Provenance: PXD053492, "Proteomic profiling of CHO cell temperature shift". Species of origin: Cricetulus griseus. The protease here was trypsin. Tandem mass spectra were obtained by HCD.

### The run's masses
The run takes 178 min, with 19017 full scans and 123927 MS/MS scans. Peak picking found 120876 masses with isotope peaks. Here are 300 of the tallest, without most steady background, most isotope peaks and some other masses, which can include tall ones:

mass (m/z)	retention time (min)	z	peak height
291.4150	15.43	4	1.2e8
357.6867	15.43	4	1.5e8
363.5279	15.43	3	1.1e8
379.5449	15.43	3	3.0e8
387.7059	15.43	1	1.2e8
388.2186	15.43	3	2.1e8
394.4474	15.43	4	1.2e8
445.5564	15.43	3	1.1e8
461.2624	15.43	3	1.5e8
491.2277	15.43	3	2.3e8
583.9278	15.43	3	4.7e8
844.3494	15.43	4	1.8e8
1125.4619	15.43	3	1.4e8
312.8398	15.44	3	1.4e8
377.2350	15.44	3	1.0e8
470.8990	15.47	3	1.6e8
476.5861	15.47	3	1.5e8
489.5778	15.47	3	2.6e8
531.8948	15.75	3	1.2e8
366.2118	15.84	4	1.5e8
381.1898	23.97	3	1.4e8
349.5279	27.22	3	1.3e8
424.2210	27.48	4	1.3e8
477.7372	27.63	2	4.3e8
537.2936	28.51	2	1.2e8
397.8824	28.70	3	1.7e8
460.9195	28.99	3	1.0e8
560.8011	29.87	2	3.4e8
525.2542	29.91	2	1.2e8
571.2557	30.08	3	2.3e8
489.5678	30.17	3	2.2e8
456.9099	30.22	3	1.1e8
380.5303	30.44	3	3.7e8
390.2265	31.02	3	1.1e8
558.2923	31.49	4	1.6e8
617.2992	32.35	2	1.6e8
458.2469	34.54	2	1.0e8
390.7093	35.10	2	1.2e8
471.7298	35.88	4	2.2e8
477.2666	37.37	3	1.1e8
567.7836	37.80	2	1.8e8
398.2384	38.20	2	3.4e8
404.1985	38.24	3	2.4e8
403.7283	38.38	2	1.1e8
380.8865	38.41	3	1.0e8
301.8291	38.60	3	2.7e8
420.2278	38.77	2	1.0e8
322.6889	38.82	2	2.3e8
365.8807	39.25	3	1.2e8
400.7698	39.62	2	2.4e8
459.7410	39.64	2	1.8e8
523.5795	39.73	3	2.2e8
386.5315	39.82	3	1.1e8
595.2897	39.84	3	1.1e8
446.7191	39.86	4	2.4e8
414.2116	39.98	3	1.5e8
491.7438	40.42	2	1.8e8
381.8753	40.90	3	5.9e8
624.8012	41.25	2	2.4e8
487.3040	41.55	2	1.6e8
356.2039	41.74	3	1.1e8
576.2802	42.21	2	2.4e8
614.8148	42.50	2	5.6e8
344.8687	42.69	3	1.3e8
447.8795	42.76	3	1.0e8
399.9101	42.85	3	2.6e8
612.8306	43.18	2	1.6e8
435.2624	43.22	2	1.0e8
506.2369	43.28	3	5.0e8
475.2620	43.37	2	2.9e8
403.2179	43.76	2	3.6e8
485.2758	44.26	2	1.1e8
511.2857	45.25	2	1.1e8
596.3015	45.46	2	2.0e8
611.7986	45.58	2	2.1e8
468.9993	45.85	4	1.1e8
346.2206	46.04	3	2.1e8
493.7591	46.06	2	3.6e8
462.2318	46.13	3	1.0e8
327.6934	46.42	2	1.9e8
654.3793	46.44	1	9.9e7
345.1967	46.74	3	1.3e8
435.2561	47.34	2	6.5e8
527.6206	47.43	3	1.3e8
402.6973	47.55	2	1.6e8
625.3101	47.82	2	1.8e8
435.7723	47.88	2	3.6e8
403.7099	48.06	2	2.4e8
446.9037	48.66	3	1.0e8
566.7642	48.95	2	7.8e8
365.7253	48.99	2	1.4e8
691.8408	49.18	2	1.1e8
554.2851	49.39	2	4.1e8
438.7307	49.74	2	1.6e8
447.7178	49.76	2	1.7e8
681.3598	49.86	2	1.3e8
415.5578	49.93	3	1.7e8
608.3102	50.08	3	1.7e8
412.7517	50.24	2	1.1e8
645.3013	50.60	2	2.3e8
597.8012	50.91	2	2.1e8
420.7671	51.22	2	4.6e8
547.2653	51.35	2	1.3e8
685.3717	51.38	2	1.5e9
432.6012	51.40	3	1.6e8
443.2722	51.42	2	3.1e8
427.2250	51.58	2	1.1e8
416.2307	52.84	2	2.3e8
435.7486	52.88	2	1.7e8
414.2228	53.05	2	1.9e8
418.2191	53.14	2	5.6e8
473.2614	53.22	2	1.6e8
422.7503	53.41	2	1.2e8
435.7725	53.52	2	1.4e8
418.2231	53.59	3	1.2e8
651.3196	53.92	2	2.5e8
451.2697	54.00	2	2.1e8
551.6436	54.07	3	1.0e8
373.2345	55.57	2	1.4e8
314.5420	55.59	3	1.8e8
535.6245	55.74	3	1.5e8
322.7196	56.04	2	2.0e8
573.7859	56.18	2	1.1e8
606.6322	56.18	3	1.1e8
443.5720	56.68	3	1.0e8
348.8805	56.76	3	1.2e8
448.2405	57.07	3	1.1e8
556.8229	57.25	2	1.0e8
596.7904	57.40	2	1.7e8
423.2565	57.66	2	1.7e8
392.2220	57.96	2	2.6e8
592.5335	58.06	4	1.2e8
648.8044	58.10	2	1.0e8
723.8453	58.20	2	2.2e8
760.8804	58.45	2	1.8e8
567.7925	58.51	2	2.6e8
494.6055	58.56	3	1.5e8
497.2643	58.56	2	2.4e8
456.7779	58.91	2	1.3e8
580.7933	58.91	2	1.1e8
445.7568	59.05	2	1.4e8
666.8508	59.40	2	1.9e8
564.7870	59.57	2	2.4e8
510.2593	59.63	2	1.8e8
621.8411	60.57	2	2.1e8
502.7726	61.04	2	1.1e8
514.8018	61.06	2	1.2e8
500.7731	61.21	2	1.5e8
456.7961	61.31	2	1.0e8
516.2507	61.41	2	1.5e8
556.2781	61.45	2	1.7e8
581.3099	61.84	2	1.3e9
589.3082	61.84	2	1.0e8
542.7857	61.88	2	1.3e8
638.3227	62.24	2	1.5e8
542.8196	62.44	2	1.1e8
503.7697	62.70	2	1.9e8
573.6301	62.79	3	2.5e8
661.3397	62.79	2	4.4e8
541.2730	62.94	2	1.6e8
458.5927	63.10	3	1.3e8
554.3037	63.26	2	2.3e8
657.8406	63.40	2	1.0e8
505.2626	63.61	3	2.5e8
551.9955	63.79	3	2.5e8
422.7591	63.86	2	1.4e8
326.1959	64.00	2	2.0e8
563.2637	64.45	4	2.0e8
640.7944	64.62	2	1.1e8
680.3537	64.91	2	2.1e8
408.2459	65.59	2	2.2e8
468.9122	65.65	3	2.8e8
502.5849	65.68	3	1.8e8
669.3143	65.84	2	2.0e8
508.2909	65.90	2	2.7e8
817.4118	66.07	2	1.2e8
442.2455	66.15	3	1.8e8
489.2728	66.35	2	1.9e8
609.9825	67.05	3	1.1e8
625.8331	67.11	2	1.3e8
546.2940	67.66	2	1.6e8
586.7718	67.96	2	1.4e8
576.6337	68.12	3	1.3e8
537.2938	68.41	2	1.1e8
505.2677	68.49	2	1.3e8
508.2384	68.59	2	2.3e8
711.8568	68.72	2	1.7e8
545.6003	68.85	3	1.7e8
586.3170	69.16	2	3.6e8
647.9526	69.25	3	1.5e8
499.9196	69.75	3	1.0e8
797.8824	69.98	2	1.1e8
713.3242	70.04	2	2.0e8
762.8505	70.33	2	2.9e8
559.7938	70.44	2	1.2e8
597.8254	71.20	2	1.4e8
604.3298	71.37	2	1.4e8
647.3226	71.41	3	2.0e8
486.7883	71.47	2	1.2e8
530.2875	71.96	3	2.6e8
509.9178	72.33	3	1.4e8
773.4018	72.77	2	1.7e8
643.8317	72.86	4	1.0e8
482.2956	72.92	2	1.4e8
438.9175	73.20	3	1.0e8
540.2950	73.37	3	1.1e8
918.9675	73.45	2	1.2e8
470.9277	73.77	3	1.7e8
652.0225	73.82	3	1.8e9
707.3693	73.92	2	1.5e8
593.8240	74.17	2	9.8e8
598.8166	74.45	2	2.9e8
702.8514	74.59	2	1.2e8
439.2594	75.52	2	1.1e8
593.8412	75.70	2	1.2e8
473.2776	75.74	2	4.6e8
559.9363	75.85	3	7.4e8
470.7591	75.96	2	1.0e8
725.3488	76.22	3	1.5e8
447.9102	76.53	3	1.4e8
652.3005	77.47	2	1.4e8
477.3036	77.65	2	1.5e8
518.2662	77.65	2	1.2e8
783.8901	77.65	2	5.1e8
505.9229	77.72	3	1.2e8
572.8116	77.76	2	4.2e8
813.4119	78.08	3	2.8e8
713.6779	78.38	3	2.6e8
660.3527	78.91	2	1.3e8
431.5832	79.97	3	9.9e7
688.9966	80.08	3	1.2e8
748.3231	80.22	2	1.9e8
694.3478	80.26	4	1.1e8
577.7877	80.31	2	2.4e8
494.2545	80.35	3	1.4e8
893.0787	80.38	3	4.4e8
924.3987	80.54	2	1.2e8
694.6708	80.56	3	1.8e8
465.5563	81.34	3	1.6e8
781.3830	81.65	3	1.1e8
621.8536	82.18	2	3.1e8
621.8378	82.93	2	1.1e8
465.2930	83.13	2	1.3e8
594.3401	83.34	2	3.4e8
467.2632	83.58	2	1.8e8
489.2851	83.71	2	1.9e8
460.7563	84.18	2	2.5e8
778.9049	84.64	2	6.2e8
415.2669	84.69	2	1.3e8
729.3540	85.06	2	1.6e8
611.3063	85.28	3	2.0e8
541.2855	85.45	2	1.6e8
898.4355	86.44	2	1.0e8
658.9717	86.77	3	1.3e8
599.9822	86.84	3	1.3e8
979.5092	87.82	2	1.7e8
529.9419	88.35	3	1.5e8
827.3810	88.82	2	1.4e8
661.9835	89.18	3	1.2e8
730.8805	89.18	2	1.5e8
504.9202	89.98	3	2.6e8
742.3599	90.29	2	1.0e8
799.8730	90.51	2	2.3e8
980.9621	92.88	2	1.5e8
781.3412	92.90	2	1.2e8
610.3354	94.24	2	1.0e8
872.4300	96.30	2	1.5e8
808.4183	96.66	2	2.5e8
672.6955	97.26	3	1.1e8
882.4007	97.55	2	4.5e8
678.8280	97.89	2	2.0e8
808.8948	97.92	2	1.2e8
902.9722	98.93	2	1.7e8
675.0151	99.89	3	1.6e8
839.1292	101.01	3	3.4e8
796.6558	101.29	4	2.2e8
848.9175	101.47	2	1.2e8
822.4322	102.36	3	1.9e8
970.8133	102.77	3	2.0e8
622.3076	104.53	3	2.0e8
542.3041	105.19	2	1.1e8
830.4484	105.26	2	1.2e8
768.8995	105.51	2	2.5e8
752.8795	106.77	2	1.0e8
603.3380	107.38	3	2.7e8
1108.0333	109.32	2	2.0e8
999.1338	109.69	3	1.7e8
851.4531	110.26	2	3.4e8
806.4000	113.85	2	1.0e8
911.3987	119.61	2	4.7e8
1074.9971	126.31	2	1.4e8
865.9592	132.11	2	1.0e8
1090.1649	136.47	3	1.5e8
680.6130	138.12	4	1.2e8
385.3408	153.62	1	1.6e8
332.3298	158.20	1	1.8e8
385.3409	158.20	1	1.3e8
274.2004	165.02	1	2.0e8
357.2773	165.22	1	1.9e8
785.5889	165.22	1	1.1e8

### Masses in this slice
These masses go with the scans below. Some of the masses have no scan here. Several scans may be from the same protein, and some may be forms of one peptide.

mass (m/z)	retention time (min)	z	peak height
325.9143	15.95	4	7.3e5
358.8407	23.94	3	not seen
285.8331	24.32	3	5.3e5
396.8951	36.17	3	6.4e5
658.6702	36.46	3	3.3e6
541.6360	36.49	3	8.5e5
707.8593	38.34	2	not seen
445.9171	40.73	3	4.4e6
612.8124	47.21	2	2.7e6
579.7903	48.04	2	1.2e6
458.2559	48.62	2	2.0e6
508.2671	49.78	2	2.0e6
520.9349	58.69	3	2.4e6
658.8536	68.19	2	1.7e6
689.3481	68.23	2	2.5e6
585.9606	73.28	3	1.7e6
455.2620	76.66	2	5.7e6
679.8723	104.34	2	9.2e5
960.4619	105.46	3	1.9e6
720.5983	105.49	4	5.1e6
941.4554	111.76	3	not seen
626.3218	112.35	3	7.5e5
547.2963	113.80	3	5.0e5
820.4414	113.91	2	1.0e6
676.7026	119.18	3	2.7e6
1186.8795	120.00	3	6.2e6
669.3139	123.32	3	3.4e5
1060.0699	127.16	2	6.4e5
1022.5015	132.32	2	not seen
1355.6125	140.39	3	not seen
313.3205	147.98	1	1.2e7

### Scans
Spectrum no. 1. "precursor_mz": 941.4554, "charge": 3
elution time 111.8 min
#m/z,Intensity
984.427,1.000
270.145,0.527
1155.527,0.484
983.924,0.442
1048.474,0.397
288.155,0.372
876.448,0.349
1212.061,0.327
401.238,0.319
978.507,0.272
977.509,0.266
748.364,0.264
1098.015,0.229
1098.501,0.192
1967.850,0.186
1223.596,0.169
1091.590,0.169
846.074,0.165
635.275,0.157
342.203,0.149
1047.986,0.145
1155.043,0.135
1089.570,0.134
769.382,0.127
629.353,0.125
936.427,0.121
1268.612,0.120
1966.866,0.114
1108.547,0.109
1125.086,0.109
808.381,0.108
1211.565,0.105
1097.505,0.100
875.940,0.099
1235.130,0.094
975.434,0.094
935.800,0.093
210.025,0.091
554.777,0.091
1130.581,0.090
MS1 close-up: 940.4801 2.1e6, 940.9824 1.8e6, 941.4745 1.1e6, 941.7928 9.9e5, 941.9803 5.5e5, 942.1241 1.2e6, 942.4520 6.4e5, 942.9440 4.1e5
Candidates, best first: {"SSILLDVKPWDDETDMTKLEECVR": "99%"}
Source protein: Elongation factor 1-beta (Eef1b2, A0A3L7IBK4)
Marked peaks: b3-18 270.145; b3 288.155; internal LLD 342.203; b4 401.238; y9^2 554.777; b6 629.353; y5 635.275; y6 748.364; y7 876.448; prec-17^3 935.800; y16-17^2 975.434; y8 977.509; y8 iso1 978.507; y16^2 983.924; y16^2 iso1 984.427; y17^2 1047.986; y18^2 1097.505; y18^2 iso1 1098.015; y9 1108.547; y19^2 1155.043; y20^2 1211.565; y10 1223.596; y16 1966.866

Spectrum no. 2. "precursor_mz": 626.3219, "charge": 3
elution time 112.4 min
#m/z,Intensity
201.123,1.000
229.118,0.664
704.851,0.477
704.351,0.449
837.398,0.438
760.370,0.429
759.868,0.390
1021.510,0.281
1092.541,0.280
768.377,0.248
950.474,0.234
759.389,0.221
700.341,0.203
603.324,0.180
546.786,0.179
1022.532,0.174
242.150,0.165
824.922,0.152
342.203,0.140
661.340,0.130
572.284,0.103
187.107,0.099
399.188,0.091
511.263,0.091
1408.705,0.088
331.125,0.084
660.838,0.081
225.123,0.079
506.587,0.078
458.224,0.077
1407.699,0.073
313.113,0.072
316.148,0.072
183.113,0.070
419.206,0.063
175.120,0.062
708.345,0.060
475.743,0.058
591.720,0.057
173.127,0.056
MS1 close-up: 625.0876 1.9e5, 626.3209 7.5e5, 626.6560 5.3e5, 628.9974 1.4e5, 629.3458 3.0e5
Candidates, best first: {"DLIQSDIAALHQFYSR": "99%"}
Source protein: N-lysine methyltransferase SMYD2 (Smyd2, A0A9J7JJU8)
Marked peaks: y1 175.120; a2 201.123; b2 229.118; internal IQ 242.150; internal QSD-18 313.113; internal SDI 316.148; internal QSD 331.125; b3 342.203; y6^2 419.206; y7^2 475.743; y8^2 511.263; y9^2 546.786; y4 572.284; y10^2 603.324; y11^2 660.838; y11^2 iso1 661.340; y5 700.341; y12^2 704.351; y12^2 iso1 704.851; y13-18^2 759.389; y13-17^2 759.868; y13-17^2 iso1 760.370; y13^2 768.377; y14^2 824.922; y6 837.398; y7 950.474; y8 1021.510; b10-18 1022.532; y9 1092.541; y12 1407.699; y12 iso1 1408.705

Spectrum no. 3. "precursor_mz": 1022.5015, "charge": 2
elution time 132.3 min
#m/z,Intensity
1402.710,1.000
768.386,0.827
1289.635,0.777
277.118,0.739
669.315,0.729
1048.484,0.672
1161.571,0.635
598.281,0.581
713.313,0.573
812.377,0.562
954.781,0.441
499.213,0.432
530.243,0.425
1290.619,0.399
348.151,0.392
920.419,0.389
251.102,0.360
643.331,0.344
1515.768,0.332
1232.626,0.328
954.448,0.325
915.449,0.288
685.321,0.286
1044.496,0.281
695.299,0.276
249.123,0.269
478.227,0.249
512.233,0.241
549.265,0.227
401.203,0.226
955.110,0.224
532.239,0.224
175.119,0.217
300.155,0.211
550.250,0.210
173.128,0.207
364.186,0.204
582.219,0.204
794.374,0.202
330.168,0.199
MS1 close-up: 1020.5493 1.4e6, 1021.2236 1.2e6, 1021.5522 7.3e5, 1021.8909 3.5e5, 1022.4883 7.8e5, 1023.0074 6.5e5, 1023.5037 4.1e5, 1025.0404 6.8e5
Candidates, best first: {"SYIEGYVPSQADVAVFEAV": "90%"}
Source protein: Elongation factor 1-beta (Eef1b2, A0A3L7IBK4)
Marked peaks: b2 251.102; y3-18 300.155; b3 364.186; internal PSQAD 499.213; b5-18 532.239; b5 550.250; internal PSQADV 598.281; a6 685.321; b6-18 695.299; b6 713.313; b7-18 794.374; b7 812.377

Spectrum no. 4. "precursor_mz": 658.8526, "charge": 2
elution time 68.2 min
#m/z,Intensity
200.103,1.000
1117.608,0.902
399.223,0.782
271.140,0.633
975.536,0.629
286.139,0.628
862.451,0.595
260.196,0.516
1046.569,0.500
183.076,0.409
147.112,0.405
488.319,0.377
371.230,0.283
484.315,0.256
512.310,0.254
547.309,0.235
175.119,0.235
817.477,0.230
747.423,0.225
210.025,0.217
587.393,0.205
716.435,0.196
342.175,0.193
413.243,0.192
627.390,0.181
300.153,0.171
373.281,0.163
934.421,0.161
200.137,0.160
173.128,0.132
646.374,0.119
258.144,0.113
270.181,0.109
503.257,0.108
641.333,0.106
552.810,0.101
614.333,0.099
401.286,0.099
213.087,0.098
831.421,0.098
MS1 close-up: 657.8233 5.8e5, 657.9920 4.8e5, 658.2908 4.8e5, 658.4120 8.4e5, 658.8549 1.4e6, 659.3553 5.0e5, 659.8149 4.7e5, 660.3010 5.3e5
Candidates, best first: {"AQAALDTVSALEK": "99%"}
Source protein: Huntingtin-interacting protein 1-related protein (Hip1r, A0A8C2MJ00)
Marked peaks: y1 147.112; b2-17 183.076; b2 200.103; y2-18 258.144; b3 271.140; internal ALD 300.153; b4 342.175; y3-18 371.230; y5 547.309; y12-18^2 614.333; y6 646.374; y7 747.423; y8 862.451; y9 975.536; y10 1046.569; y11 1117.608

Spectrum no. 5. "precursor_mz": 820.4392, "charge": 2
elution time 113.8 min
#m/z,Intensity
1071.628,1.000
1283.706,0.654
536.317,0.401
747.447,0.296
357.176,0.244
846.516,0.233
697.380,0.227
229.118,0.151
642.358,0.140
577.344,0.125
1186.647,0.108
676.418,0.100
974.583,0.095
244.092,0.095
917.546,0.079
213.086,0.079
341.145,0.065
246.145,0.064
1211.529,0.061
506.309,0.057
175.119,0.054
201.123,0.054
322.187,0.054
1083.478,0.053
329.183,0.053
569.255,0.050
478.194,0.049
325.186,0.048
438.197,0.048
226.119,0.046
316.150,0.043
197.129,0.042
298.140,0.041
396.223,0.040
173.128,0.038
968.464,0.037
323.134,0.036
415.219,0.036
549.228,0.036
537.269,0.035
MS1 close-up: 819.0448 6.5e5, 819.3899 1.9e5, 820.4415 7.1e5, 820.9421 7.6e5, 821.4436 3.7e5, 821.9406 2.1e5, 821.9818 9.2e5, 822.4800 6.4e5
Candidates, best first: {"LDQPDPGAVAVAAIFR": "99%"}
Source protein: Triokinase/FMN cyclase (Tkfc, G3II70)
Marked peaks: y1 175.119; a2 201.123; internal PD 213.086; internal QP 226.119; b2 229.118; internal DQ 244.092; y2 322.187; internal PGAV 325.186; a3 329.183; internal DQP 341.145; b3 357.176; internal PGAVA 396.223; internal QPDP 438.197; y4 506.309; y11^2 536.317; internal PDPGAV 537.269; b5 569.255; y5 577.344; y13^2 642.358; y6 676.418; y14-18^2 697.380; y7 747.447; y8 846.516; y9 917.546; y10 974.583; y11 1071.628; y12 1186.647; y13 1283.706

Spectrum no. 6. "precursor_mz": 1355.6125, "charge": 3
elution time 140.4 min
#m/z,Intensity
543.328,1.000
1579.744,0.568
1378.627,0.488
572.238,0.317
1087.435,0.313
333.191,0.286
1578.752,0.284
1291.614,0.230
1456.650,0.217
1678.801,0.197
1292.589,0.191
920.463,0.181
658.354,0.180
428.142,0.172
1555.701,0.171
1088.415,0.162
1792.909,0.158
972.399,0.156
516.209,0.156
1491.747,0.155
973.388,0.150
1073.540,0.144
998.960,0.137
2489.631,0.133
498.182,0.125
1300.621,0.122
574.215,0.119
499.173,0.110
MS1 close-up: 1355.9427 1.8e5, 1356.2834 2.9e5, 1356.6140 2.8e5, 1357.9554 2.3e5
Candidates, best first: {"QNSDAPDPFDPTAVVAEFENQDVSLSNEQDFDPLWK": "90%"}
Source protein: Protein tyrosine phosphatase domain-containing protein 1 (Ptpdc1, A0A9J7JJ14)
Marked peaks: y2 333.191; b4-17 428.142; b5-17 499.173; b5 516.209; y4 543.328; internal PDPFD 572.238; y5 658.354; y7 920.463; b9 972.399; b10 1087.435; y10 1291.614; y11 1378.627; y13 1578.752

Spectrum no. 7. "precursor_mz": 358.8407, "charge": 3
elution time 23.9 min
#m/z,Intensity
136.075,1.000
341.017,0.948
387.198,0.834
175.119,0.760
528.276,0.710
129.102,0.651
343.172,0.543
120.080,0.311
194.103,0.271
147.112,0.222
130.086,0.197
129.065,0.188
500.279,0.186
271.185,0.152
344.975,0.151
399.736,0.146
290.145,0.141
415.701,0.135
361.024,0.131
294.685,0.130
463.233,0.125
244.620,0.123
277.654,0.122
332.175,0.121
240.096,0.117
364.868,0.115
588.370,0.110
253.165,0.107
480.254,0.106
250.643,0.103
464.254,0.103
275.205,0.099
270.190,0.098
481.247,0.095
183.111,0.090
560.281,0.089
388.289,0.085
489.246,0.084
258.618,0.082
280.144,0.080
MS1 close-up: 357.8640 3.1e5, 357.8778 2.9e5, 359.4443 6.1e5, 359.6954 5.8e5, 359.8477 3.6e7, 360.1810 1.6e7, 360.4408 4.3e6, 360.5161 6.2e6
Candidates, best first: {"PEGGAYLPDR": "90%"}
Source protein: Collagen alpha-1(XII) chain (H671_4g11986, A0A061I412)
Marked peaks: immonium Y 136.075; y1 175.119; y3^2 194.103; y4^2 250.643; y2 290.145; y5^2 332.175; y3 387.198; y9^2 489.246; y4 500.279

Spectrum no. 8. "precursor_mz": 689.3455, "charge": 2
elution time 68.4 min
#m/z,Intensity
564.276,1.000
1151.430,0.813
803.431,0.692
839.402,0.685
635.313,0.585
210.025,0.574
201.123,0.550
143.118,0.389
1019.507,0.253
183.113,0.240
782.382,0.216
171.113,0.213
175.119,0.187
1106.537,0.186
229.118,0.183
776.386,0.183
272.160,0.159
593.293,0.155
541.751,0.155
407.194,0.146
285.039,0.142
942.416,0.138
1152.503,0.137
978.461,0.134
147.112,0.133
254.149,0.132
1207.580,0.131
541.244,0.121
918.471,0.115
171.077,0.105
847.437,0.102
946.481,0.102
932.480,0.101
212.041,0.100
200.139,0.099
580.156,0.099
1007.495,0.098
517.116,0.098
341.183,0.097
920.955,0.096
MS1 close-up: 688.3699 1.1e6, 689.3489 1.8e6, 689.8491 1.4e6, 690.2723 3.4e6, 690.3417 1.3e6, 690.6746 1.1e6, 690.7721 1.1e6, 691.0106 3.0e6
Candidates, best first: {"GLTSSEPISVMEK": "99%"}
Source protein: Collagen alpha-1(XII) chain (H671_4g11986, A0A061I412)
Marked peaks: a2 143.118; y1 147.112; b2 171.113; b3-18 254.149; b3 272.160; b4-18 341.183; y3 407.194; y5 593.293; y7 803.431; y8 932.480; y9 1019.507; y10 1106.537; y11 1207.580

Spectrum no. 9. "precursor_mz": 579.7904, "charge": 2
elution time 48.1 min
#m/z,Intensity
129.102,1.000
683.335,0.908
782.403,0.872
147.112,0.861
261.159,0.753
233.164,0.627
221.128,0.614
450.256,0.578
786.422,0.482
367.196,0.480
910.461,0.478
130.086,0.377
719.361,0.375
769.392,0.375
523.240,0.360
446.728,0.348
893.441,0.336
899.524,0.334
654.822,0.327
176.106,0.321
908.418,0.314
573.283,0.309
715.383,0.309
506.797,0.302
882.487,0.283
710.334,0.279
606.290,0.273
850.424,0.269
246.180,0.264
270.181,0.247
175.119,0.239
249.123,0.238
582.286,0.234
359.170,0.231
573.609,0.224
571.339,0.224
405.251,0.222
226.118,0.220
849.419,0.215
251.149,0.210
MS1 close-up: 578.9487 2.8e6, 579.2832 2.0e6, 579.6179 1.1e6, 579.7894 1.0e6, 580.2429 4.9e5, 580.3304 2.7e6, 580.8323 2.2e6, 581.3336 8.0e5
Candidates, best first: {"FTQVTSNSFK": "99%"}
Source protein: Collagen alpha-1(XII) chain (H671_4g11986, A0A061I412)
Marked peaks: y1-18 129.102; y1-17 130.086; y1 147.112; a2 221.128; b2 249.123; b3-18 359.170; y8-18^2 446.728; y5 582.286; y6 683.335; y7 782.403; y8-17 893.441; y8 910.461

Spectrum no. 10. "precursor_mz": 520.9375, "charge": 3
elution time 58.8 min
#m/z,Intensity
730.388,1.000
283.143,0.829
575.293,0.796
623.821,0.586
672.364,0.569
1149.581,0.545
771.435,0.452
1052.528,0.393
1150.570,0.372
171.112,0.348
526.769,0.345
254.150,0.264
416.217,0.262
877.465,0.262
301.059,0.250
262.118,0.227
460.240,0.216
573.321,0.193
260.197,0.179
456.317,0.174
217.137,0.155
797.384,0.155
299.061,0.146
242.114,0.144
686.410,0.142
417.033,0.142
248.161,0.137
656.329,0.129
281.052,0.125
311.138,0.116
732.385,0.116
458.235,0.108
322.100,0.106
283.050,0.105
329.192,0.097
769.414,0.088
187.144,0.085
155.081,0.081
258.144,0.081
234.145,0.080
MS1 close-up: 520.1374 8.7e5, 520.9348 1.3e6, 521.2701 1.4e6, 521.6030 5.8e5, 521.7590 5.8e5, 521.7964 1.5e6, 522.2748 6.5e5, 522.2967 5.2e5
Candidates, best first: {"AVSGPPPADLC[Carbamidomethyl]HALR": "99%"}
Source protein: Elongation factor 1-beta (Eef1b2, A0A3L7IBK4)
Marked peaks: b2 171.112; internal SGP 242.114; b3 258.144; y9^2 526.769; y10^2 575.293; y11^2 623.821; y5 656.329; y6 769.414; y9 1052.528; y10 1149.581

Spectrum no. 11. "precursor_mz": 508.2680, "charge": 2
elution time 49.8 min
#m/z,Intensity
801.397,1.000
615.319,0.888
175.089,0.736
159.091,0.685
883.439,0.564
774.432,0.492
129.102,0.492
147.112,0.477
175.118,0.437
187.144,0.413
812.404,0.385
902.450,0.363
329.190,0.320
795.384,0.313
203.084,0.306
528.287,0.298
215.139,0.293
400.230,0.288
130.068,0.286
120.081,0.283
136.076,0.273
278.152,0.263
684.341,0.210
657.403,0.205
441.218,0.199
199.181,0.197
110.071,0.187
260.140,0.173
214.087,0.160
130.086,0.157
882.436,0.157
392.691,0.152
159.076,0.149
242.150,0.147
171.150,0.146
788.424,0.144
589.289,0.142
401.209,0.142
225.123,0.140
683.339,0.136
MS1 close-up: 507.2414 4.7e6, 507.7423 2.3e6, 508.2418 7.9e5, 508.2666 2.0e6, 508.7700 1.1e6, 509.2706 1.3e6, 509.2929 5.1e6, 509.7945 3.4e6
Candidates, best first: {"ITWSQAPGR": "99%"}
Source protein: Collagen alpha-1(XII) chain (H671_4g11986, A0A061I412)
Marked peaks: immonium W 159.091; y1 175.118; a2 187.144; b2 215.139; y3 329.190; y7-17^2 392.691; y4 400.230; y5 528.287; y6 615.319; y7 801.397; y8 902.450

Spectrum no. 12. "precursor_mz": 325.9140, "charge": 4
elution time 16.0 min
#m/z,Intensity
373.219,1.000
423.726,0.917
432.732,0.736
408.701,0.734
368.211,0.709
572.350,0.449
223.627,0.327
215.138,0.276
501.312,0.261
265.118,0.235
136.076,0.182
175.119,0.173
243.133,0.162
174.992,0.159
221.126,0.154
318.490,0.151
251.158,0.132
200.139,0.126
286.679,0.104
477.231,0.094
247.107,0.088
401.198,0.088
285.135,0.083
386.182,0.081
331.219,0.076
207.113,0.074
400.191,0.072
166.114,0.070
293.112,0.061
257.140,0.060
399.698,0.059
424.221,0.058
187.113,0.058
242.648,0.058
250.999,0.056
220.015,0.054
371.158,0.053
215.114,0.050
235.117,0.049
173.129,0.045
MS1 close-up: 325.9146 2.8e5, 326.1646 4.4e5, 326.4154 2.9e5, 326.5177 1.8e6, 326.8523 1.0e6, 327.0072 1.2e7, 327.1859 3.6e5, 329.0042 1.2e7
Candidates, best first: {"VTFHPTGDDRR": "99%"}
Source protein: Collagen alpha-1(XII) chain (H671_4g11986, A0A061I412)
Marked peaks: y2^2 166.114; a2 173.129; y1 175.119; y3-17^2 215.114; y3^2 223.627; y8^3 318.490; y2 331.219; internal PTGD 371.158; internal TFH 386.182; y7-18^2 399.698; y7-17^2 400.191; y10^3 401.198; y7^2 408.701; y8^2 477.231

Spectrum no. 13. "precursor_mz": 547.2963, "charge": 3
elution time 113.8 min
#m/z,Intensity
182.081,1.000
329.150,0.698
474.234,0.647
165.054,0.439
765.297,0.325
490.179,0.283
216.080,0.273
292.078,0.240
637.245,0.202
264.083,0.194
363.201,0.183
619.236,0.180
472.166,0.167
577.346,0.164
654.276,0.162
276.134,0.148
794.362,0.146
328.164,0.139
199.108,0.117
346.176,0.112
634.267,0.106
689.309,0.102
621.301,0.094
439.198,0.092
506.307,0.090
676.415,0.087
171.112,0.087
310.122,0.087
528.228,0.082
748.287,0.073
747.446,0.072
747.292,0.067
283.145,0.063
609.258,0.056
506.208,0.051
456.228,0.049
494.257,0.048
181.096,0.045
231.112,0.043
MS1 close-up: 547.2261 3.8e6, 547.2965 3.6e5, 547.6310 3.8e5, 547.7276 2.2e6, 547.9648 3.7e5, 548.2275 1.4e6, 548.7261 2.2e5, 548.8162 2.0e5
The same neutral mass as scan 5, in a different charge state and at about the same time. Shared peaks include that scan's y4, y5, y6 and y7.
Candidates, best first: {"LDQPDPGAVAVAAIFR": "90%"}
Source protein: Triokinase/FMN cyclase (Tkfc, G3II70)
Marked peaks: y4 506.307; y5 577.346; y6 676.415; y7 747.446; b8 794.362

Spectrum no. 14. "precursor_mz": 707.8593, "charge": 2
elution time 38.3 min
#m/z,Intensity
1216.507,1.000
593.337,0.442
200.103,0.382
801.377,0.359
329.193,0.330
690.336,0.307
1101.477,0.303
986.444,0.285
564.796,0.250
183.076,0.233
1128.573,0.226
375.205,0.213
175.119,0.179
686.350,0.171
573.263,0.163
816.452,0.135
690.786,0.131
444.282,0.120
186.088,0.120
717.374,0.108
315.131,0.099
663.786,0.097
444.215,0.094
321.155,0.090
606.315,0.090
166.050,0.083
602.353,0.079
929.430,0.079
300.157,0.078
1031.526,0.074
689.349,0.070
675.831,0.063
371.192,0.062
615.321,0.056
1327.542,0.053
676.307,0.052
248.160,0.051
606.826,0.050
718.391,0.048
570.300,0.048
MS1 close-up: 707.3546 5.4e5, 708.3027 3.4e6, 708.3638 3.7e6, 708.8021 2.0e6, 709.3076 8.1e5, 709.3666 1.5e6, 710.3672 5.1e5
Candidates, best first: unknown

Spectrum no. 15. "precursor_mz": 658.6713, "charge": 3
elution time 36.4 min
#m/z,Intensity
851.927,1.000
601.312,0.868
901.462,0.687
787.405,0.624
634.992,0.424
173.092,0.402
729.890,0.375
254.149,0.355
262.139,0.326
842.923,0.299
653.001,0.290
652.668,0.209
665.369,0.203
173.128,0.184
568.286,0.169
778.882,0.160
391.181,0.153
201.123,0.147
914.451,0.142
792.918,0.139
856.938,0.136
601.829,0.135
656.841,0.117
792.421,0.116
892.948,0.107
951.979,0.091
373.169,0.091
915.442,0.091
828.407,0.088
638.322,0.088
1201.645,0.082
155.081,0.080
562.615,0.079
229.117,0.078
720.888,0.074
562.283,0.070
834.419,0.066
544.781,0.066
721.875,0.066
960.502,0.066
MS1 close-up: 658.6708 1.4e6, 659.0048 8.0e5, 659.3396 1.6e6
Candidates, best first: {"TAAQIVTEQQLELMQDR": "40%"}
Source protein: Glutamyl-tRNA(Gln) amidotransferase subunit B, mitochondrial (Gatb, G3ID32), if the peptide is right
Marked peaks: b2-18 155.081; b2 173.092; y15^3 601.312; prec-18^3 652.668; prec-17^3 653.001; y13-18^2 792.918; y14-18^2 856.938; y15-17^2 892.948; y15^2 901.462

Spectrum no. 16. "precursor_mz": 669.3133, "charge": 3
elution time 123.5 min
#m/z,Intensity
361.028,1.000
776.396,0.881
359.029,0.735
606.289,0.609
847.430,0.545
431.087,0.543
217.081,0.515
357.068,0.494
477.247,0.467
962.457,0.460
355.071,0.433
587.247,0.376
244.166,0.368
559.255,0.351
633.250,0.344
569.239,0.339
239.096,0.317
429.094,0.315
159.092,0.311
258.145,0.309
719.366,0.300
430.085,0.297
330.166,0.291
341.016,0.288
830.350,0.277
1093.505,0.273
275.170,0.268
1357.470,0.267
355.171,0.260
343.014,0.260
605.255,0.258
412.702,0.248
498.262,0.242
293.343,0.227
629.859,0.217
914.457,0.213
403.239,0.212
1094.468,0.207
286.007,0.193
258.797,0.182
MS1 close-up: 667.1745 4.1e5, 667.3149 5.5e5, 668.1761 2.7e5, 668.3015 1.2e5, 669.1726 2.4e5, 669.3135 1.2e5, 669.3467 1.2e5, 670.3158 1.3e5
Candidates, best first: {"TDLPAWSAAMDAGLEAMQK": "99%"}
Source protein: Triokinase/FMN cyclase (Tkfc, G3II70)
Marked peaks: immonium W 159.092; b2 217.081; y2-17 258.145; y2 275.170; b3 330.166; y4 477.247; y5 606.289; y6 719.366; y7 776.396; y8 847.430; y9 962.457; y10 1093.505

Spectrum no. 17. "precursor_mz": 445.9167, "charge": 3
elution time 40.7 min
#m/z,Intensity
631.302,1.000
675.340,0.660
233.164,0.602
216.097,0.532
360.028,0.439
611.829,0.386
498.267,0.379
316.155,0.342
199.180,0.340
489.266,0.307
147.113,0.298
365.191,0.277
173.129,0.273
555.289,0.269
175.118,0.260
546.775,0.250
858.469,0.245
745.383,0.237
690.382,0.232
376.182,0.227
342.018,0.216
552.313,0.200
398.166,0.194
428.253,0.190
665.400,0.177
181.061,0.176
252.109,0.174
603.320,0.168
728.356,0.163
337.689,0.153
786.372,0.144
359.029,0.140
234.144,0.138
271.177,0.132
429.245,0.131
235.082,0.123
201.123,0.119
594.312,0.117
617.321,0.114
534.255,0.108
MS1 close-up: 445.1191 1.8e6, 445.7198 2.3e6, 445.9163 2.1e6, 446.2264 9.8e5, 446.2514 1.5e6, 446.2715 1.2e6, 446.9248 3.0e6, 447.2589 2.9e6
Candidates, best first: {"ILNHLQQDNLK": "99%"}
Source protein: Probable ATP-dependent RNA helicase DDX56 (Ddx56, G3HMB1)
Marked peaks: y1 147.113; a2 199.180; internal LNH 365.191; y4 489.266; y8^2 498.267; y9-17^2 546.775; y9^2 555.289; y10-17^2 603.320; y10^2 611.829; y5 617.321; y6-17 728.356; y6 745.383; y7 858.469

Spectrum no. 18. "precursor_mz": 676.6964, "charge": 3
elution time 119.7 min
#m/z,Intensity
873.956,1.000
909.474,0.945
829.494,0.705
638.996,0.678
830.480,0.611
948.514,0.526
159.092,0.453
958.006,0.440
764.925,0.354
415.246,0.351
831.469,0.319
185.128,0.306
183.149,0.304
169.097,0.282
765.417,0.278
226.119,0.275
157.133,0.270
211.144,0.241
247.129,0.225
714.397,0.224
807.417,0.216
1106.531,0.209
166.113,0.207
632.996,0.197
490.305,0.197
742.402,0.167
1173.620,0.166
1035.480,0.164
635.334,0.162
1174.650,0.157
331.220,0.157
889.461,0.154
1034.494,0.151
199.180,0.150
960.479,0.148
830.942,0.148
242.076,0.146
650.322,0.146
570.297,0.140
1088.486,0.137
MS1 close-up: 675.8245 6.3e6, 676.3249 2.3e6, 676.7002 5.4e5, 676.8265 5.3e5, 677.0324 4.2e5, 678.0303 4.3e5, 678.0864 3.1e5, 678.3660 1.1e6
Candidates, best first: {"IPASMTAEELALEILDRR": "90%"}
Source protein: Arf-GAP with Rho-GAP domain, ANK repeat and PH domain-containing protein 1 (I79_016563, G3HZQ5)
Marked peaks: y2^2 166.113; a2 183.149; b2 211.144; y2 331.220; y12^2 714.397; y13^2 764.925; y15^2 873.956; y16^2 909.474; y17^2 958.006

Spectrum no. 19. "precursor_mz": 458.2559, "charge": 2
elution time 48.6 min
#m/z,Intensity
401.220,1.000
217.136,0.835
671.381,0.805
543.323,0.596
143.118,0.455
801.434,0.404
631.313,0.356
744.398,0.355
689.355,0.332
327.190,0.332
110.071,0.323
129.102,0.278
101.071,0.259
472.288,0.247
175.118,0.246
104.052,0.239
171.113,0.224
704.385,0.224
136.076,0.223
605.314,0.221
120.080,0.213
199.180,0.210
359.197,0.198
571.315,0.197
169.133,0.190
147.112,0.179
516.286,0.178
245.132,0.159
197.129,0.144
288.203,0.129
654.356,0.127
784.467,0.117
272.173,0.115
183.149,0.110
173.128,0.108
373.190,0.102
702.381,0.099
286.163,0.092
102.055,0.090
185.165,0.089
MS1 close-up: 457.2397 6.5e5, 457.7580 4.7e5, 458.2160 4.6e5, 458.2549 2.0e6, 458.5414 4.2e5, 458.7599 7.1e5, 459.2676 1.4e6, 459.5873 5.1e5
Candidates, best first: {"MLQAISPR": "99%"}
Source protein: Choline-phosphate cytidylyltransferase A (PCYT1A, P49584)
Marked peaks: immonium Q 101.071; immonium M 104.052; y1 175.118; a2 217.136; b2 245.132; y2 272.173; y6-18^2 327.190; y3 359.197; b3 373.190; y4 472.288; y5 543.323; y6-17 654.356; y6 671.381; y7 784.467

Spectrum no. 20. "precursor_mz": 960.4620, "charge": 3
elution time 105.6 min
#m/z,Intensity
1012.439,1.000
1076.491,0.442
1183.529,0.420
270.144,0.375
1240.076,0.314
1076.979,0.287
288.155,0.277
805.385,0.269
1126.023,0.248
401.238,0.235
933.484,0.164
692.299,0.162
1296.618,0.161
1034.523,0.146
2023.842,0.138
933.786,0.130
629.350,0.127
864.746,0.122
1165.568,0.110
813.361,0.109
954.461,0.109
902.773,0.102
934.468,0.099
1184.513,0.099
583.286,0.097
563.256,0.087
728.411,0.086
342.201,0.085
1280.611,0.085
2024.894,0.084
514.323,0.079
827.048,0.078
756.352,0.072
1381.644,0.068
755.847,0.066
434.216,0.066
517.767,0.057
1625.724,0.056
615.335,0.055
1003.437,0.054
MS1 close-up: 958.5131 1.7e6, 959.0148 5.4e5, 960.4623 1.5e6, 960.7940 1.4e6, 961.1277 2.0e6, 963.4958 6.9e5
Compared with scan 1, this peptide measures about 57.02 Da heavier. Recurring here: scan 1's b3, b4 and b6. Moved by the same mass: scan 1's y5 to 692.299, y6 to 805.385, y7 to 933.484, y8 to 1034.523, y9 to 1165.568.
Candidates, best first: {"SSILLDVKPWDDETDMTKLEEC[Carbamidomethyl]VR": "99%"}
Source protein: Elongation factor 1-beta (Eef1b2, A0A3L7IBK4)
Marked peaks: b3-18 270.144; b3 288.155; internal LLD 342.201; b4 401.238; y3 434.216; b5 514.323; y8^2 517.767; y4 563.256; y9^2 583.286; b6 629.350; y5 692.299; b7 728.411; y12^2 755.847; y12^2 iso1 756.352; y6 805.385; y13^2 813.361; y21^3 864.746; y7 933.484; prec-18^3 954.461; y16-18^2 1003.437; y16^2 1012.439; y8 1034.523; y17^2 1076.491; y18^2 1126.023; y9 1165.568; y19^2 1183.529; y20^2 1240.076; y10 1280.611; y21^2 1296.618; y11 1381.644; y13 1625.724; y16 2023.842

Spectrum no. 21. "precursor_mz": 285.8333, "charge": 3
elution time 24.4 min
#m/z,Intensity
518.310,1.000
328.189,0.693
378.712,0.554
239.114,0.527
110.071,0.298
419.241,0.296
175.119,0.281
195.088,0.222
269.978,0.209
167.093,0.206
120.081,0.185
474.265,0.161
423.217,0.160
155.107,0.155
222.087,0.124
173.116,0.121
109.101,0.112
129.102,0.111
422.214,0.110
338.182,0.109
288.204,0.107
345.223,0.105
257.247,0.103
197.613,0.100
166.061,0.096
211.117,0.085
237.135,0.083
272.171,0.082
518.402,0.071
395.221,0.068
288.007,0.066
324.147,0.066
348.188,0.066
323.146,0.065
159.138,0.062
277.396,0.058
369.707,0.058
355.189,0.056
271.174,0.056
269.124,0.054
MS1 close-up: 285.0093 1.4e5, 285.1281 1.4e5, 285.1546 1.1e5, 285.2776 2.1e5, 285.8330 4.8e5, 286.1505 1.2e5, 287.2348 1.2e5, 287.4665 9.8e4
Candidates, best first: {"VTHVMIR": "99%"}
Source protein: Tyrosine-protein phosphatase non-receptor type (Ptpn11, A0A9J7FYL8)
Marked peaks: immonium H 110.071; y1 175.119; internal TH-28 211.117; internal HV 237.135; internal TH 239.114; y2-17 271.174; y2 288.204; y5^2 328.189; b3 338.182; y6-18^2 369.707; y6^2 378.712; y3 419.241; y4 518.310

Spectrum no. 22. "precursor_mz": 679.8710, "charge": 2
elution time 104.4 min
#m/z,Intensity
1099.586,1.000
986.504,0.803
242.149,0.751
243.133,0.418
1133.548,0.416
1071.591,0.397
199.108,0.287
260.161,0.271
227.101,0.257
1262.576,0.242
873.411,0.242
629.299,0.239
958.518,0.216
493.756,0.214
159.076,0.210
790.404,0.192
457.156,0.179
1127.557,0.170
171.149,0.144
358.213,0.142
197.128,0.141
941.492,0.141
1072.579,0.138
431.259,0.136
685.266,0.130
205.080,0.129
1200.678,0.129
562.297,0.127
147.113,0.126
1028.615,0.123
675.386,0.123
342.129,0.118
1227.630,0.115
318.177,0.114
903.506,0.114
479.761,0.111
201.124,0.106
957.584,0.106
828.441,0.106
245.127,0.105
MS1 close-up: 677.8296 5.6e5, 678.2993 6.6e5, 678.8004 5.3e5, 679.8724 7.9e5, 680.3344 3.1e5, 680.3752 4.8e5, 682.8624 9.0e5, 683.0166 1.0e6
Candidates, best first: {"ASGDAARPFLLQL": "99%"}
Source protein: Electrogenic aspartate/glutamate antiporter SLC25A13, mitochondrial (Slc25a13, A0A9J7F2J3)
Marked peaks: b2 159.076; y2-18 242.149; y2-17 243.133; internal PF 245.127; y2 260.161; internal PFL 358.213; b10^2 493.756; b7 629.299; b9 873.411; y8 957.584; b10 986.504; y9 1028.615; a11 1071.591; b11 1099.586; y11 1200.678; b12 1227.630

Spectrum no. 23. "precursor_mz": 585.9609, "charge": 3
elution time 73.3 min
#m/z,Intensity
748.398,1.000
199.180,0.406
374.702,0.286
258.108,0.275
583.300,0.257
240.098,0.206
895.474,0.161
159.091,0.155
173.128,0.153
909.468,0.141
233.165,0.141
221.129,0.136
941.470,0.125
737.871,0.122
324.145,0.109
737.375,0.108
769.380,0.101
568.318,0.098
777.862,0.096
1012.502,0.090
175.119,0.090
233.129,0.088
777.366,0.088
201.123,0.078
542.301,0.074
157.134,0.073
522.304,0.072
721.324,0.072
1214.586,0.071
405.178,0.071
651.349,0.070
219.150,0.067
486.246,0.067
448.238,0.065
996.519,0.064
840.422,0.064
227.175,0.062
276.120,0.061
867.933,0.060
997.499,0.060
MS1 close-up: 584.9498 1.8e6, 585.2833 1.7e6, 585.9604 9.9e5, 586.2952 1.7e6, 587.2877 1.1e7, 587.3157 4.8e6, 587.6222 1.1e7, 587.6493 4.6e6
Candidates, best first: {"LIDAETTATAWPHMAK": "99%"}
Source protein: Triokinase/FMN cyclase (Tkfc, G3II70)
Marked peaks: immonium W 159.091; a2 199.180; y2-17 201.123; b2 227.175; y4 486.246; y5 583.300; y6 769.380; y7 840.422; y8 941.470; y9 1012.502; y11 1214.586

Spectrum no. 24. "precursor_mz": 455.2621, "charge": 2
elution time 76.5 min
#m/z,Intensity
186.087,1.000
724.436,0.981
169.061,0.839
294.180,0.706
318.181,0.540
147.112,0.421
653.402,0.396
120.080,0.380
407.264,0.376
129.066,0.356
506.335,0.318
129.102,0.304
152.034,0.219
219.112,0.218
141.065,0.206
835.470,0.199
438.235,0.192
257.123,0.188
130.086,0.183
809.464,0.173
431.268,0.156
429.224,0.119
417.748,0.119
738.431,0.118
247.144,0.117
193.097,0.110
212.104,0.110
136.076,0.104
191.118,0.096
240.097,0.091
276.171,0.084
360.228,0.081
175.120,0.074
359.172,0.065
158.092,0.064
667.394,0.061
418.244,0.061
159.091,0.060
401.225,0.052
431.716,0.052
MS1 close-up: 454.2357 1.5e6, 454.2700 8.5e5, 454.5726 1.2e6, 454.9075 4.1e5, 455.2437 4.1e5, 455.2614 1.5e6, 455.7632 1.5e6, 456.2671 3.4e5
Candidates, best first: {"GQAFVIFK": "90%", "GQAFVLFK": "10%"}
Source protein: U1 small nuclear ribonucleoprotein A (Snrpa, A0A3L7H6Q2)
Marked peaks, taking the likeliest candidate: immonium F 120.080; y1-18 129.102; y1-17 130.086; y1 147.112; a2 158.092; b2-17 169.061; b2 186.087; internal AF-28 191.118; internal AF 219.112; b3-17 240.097; internal FV 247.144; b3 257.123; y2-18 276.171; y2 294.180; internal AFV 318.181; internal FVI 360.228; y3 407.264; y4 506.335; y5 653.402; y6 724.436; y7-17 835.470

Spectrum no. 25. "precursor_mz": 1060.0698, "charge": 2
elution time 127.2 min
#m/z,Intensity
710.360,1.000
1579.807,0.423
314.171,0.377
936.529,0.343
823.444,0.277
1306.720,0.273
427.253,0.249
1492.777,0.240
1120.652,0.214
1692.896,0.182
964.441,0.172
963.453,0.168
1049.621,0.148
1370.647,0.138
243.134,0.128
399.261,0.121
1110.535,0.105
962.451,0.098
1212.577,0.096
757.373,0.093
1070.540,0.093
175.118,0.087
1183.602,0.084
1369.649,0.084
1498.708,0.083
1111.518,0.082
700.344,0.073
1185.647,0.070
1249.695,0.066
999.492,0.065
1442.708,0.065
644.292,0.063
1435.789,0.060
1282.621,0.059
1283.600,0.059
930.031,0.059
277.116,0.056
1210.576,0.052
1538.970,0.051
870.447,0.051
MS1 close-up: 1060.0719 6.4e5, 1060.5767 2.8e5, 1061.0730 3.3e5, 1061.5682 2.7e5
Candidates, best first: {"IEALLSGEGEAILLPYQFR": "99%"}
Source protein: Probable ATP-dependent RNA helicase DDX56 (Ddx56, G3HMB1)
Marked peaks: y1 175.118; b2 243.134; b3 314.171; a4 399.261; b4 427.253; y5 710.360; y6 823.444; b9 870.447; y7 936.529; b10 999.492; y8 1049.621; b11 1070.540; y9 1120.652; y10 1249.695; y11 1306.720; y13 1492.777; y14 1579.807; y15 1692.896

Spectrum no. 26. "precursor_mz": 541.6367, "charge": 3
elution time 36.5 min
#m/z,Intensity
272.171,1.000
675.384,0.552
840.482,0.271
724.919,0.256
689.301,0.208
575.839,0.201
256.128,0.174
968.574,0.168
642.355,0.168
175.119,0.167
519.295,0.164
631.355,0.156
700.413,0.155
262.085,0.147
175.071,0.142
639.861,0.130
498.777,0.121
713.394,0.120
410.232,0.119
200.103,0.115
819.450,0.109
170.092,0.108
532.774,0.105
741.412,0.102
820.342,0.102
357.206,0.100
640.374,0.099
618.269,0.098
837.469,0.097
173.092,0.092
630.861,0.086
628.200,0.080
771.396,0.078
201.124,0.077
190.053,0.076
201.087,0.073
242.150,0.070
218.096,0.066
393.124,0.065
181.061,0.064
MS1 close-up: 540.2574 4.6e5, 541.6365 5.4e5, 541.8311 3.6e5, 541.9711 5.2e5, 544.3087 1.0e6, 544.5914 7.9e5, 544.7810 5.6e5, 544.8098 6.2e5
Candidates, best first: {"SSVAQLSLHTAQKPR": "99%"}
Source protein: Glutamyl-tRNA(Gln) amidotransferase subunit B, mitochondrial (Gatb, G3ID32)
Marked peaks: internal TA 173.092; b2 175.071; y1 175.119; internal AQ 200.103; internal LS 201.124; internal QL 242.150; b3-18 256.128; y2 272.171; y7-18^2 410.232; y9^2 519.295; y10^2 575.839; y11-18^2 630.861; y11-17^2 631.355; y11^2 639.861; y12^2 675.384; y6 700.413; y13^2 724.919; y7-18 819.450; y7 837.469

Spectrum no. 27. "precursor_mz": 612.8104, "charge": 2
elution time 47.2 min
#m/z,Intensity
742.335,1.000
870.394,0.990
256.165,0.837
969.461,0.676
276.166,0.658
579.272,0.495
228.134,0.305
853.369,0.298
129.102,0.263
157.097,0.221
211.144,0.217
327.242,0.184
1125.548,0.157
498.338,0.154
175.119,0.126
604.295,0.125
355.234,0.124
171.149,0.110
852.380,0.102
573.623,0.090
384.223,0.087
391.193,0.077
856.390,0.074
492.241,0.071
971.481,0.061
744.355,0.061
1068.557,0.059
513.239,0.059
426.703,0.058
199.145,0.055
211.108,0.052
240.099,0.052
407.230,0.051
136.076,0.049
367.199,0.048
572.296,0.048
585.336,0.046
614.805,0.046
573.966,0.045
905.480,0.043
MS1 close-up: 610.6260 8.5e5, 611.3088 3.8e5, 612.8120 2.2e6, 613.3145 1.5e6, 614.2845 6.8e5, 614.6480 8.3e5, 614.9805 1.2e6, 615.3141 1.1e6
Candidates, best first: {"VGVVQYSTDTR": "99%"}
Source protein: Collagen alpha-1(XII) chain (H671_4g11986, A0A061I412)
Marked peaks: a2 129.102; immonium Y 136.076; b2 157.097; internal VV-28 171.149; y1 175.119; internal VV 199.145; internal VQ 228.134; b3 256.165; y2 276.166; b4 355.234; internal GVVQ 384.223; y3 391.193; y4 492.241; y5 579.272; prec-17^2 604.295; y6 742.335; y7-18 852.380; y7-17 853.369; y7 870.394; y8 969.461; y10 1125.548

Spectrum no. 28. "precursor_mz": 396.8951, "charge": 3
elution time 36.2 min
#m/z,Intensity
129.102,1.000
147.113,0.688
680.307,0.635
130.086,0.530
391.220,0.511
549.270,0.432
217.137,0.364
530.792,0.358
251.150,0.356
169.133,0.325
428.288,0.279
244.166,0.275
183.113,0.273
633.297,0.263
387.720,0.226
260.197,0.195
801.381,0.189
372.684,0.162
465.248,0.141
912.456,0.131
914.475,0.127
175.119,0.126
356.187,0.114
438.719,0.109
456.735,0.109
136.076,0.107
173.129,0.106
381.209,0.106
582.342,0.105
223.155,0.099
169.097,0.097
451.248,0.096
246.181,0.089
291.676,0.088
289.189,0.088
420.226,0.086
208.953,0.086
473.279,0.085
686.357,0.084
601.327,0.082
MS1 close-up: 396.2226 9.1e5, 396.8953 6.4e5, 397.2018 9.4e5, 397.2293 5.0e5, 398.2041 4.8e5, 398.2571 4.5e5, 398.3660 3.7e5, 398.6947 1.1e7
Candidates, best first: {"KDGLKMNAAIK": "90%"}
Source protein: Tyrosine-protein kinase receptor Tie-1 (Tie1, A0A8C2QJN6)
Marked peaks: y1-18 129.102; y1-17 130.086; y1 147.113; y2 260.197; prec-17^3 391.220; b9-17^2 456.735; b9^2 465.248; y9^2 473.279; y10^2 530.792; b9-17 912.456

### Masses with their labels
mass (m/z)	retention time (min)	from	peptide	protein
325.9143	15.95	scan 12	VTFHPTGDDRR	Collagen alpha-1(XII) chain (A0A061I412)
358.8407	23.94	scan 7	PEGGAYLPDR	Collagen alpha-1(XII) chain (A0A061I412)
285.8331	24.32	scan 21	VTHVMIR	Ptpn11
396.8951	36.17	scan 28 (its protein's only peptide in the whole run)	KDGLKMNAAIK	Tie1 (rests on one peptide)
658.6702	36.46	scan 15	TAAQIVTEQQLELMQDR (only a guess)	Gatb, if the peptide is right
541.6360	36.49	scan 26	SSVAQLSLHTAQKPR	Gatb
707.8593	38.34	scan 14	unknown	-
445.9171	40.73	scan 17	ILNHLQQDNLK	Ddx56
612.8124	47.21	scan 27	VGVVQYSTDTR	Collagen alpha-1(XII) chain (A0A061I412)
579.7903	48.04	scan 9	FTQVTSNSFK	Collagen alpha-1(XII) chain (A0A061I412)
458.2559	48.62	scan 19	MLQAISPR	PCYT1A
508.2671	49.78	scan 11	ITWSQAPGR	Collagen alpha-1(XII) chain (A0A061I412)
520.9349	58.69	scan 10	AVSGPPPADLC[Carbamidomethyl]HALR	Eef1b2
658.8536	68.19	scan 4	AQAALDTVSALEK	Hip1r
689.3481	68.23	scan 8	GLTSSEPISVMEK	Collagen alpha-1(XII) chain (A0A061I412)
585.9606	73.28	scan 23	LIDAETTATAWPHMAK	Tkfc
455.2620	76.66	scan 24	GQAFVIFK	Snrpa
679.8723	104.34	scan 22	ASGDAARPFLLQL	Slc25a13
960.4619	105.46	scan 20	SSILLDVKPWDDETDMTKLEEC[Carbamidomethyl]VR	Eef1b2
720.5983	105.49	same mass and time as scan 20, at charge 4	SSILLDVKPWDDETDMTKLEEC[Carbamidomethyl]VR	Eef1b2
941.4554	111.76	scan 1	SSILLDVKPWDDETDMTKLEECVR	Eef1b2
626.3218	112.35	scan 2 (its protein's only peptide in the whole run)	DLIQSDIAALHQFYSR	Smyd2 (rests on one peptide)
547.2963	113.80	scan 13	LDQPDPGAVAVAAIFR	Tkfc
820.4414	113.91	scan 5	LDQPDPGAVAVAAIFR	Tkfc
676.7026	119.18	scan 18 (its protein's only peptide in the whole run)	IPASMTAEELALEILDRR	Arf-GAP with Rho-GAP domain, ANK repeat and PH domain-containing protein 1 (G3HZQ5) (rests on one peptide)
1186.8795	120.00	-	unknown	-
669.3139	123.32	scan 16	TDLPAWSAAMDAGLEAMQK	Tkfc
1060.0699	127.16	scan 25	IEALLSGEGEAILLPYQFR	Ddx56
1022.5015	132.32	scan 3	SYIEGYVPSQADVAVFEAV	Eef1b2
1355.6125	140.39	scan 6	QNSDAPDPFDPTAVVAEFENQDVSLSNEQDFDPLWK	Ptpdc1
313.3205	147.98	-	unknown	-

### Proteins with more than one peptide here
- Scans 1, 3, 10 and 20: 3 peptides of Elongation factor 1-beta (Eef1b2, A0A3L7IBK4). These scans cover residues 23-54 and 140-163 of its 225 residues.
- Scans 5, 13, 16 and 23: 3 peptides of Triokinase/FMN cyclase (Tkfc, G3II70). These scans cover residues 326-341, 466-484 and 552-567 of its 578 residues.
- Scans 7, 8, 9, 11, 12 and 27: 6 peptides of Collagen alpha-1(XII) chain (H671_4g11986, A0A061I412). These scans cover residues 179-189, 409-421, 640-649, 741-749, 1119-1129 and 3148-3157 of its 3201 residues.
- Scans 17 and 25: 2 peptides of Probable ATP-dependent RNA helicase DDX56 (Ddx56, G3HMB1). These scans cover residues 145-155 and 400-418 of its 545 residues.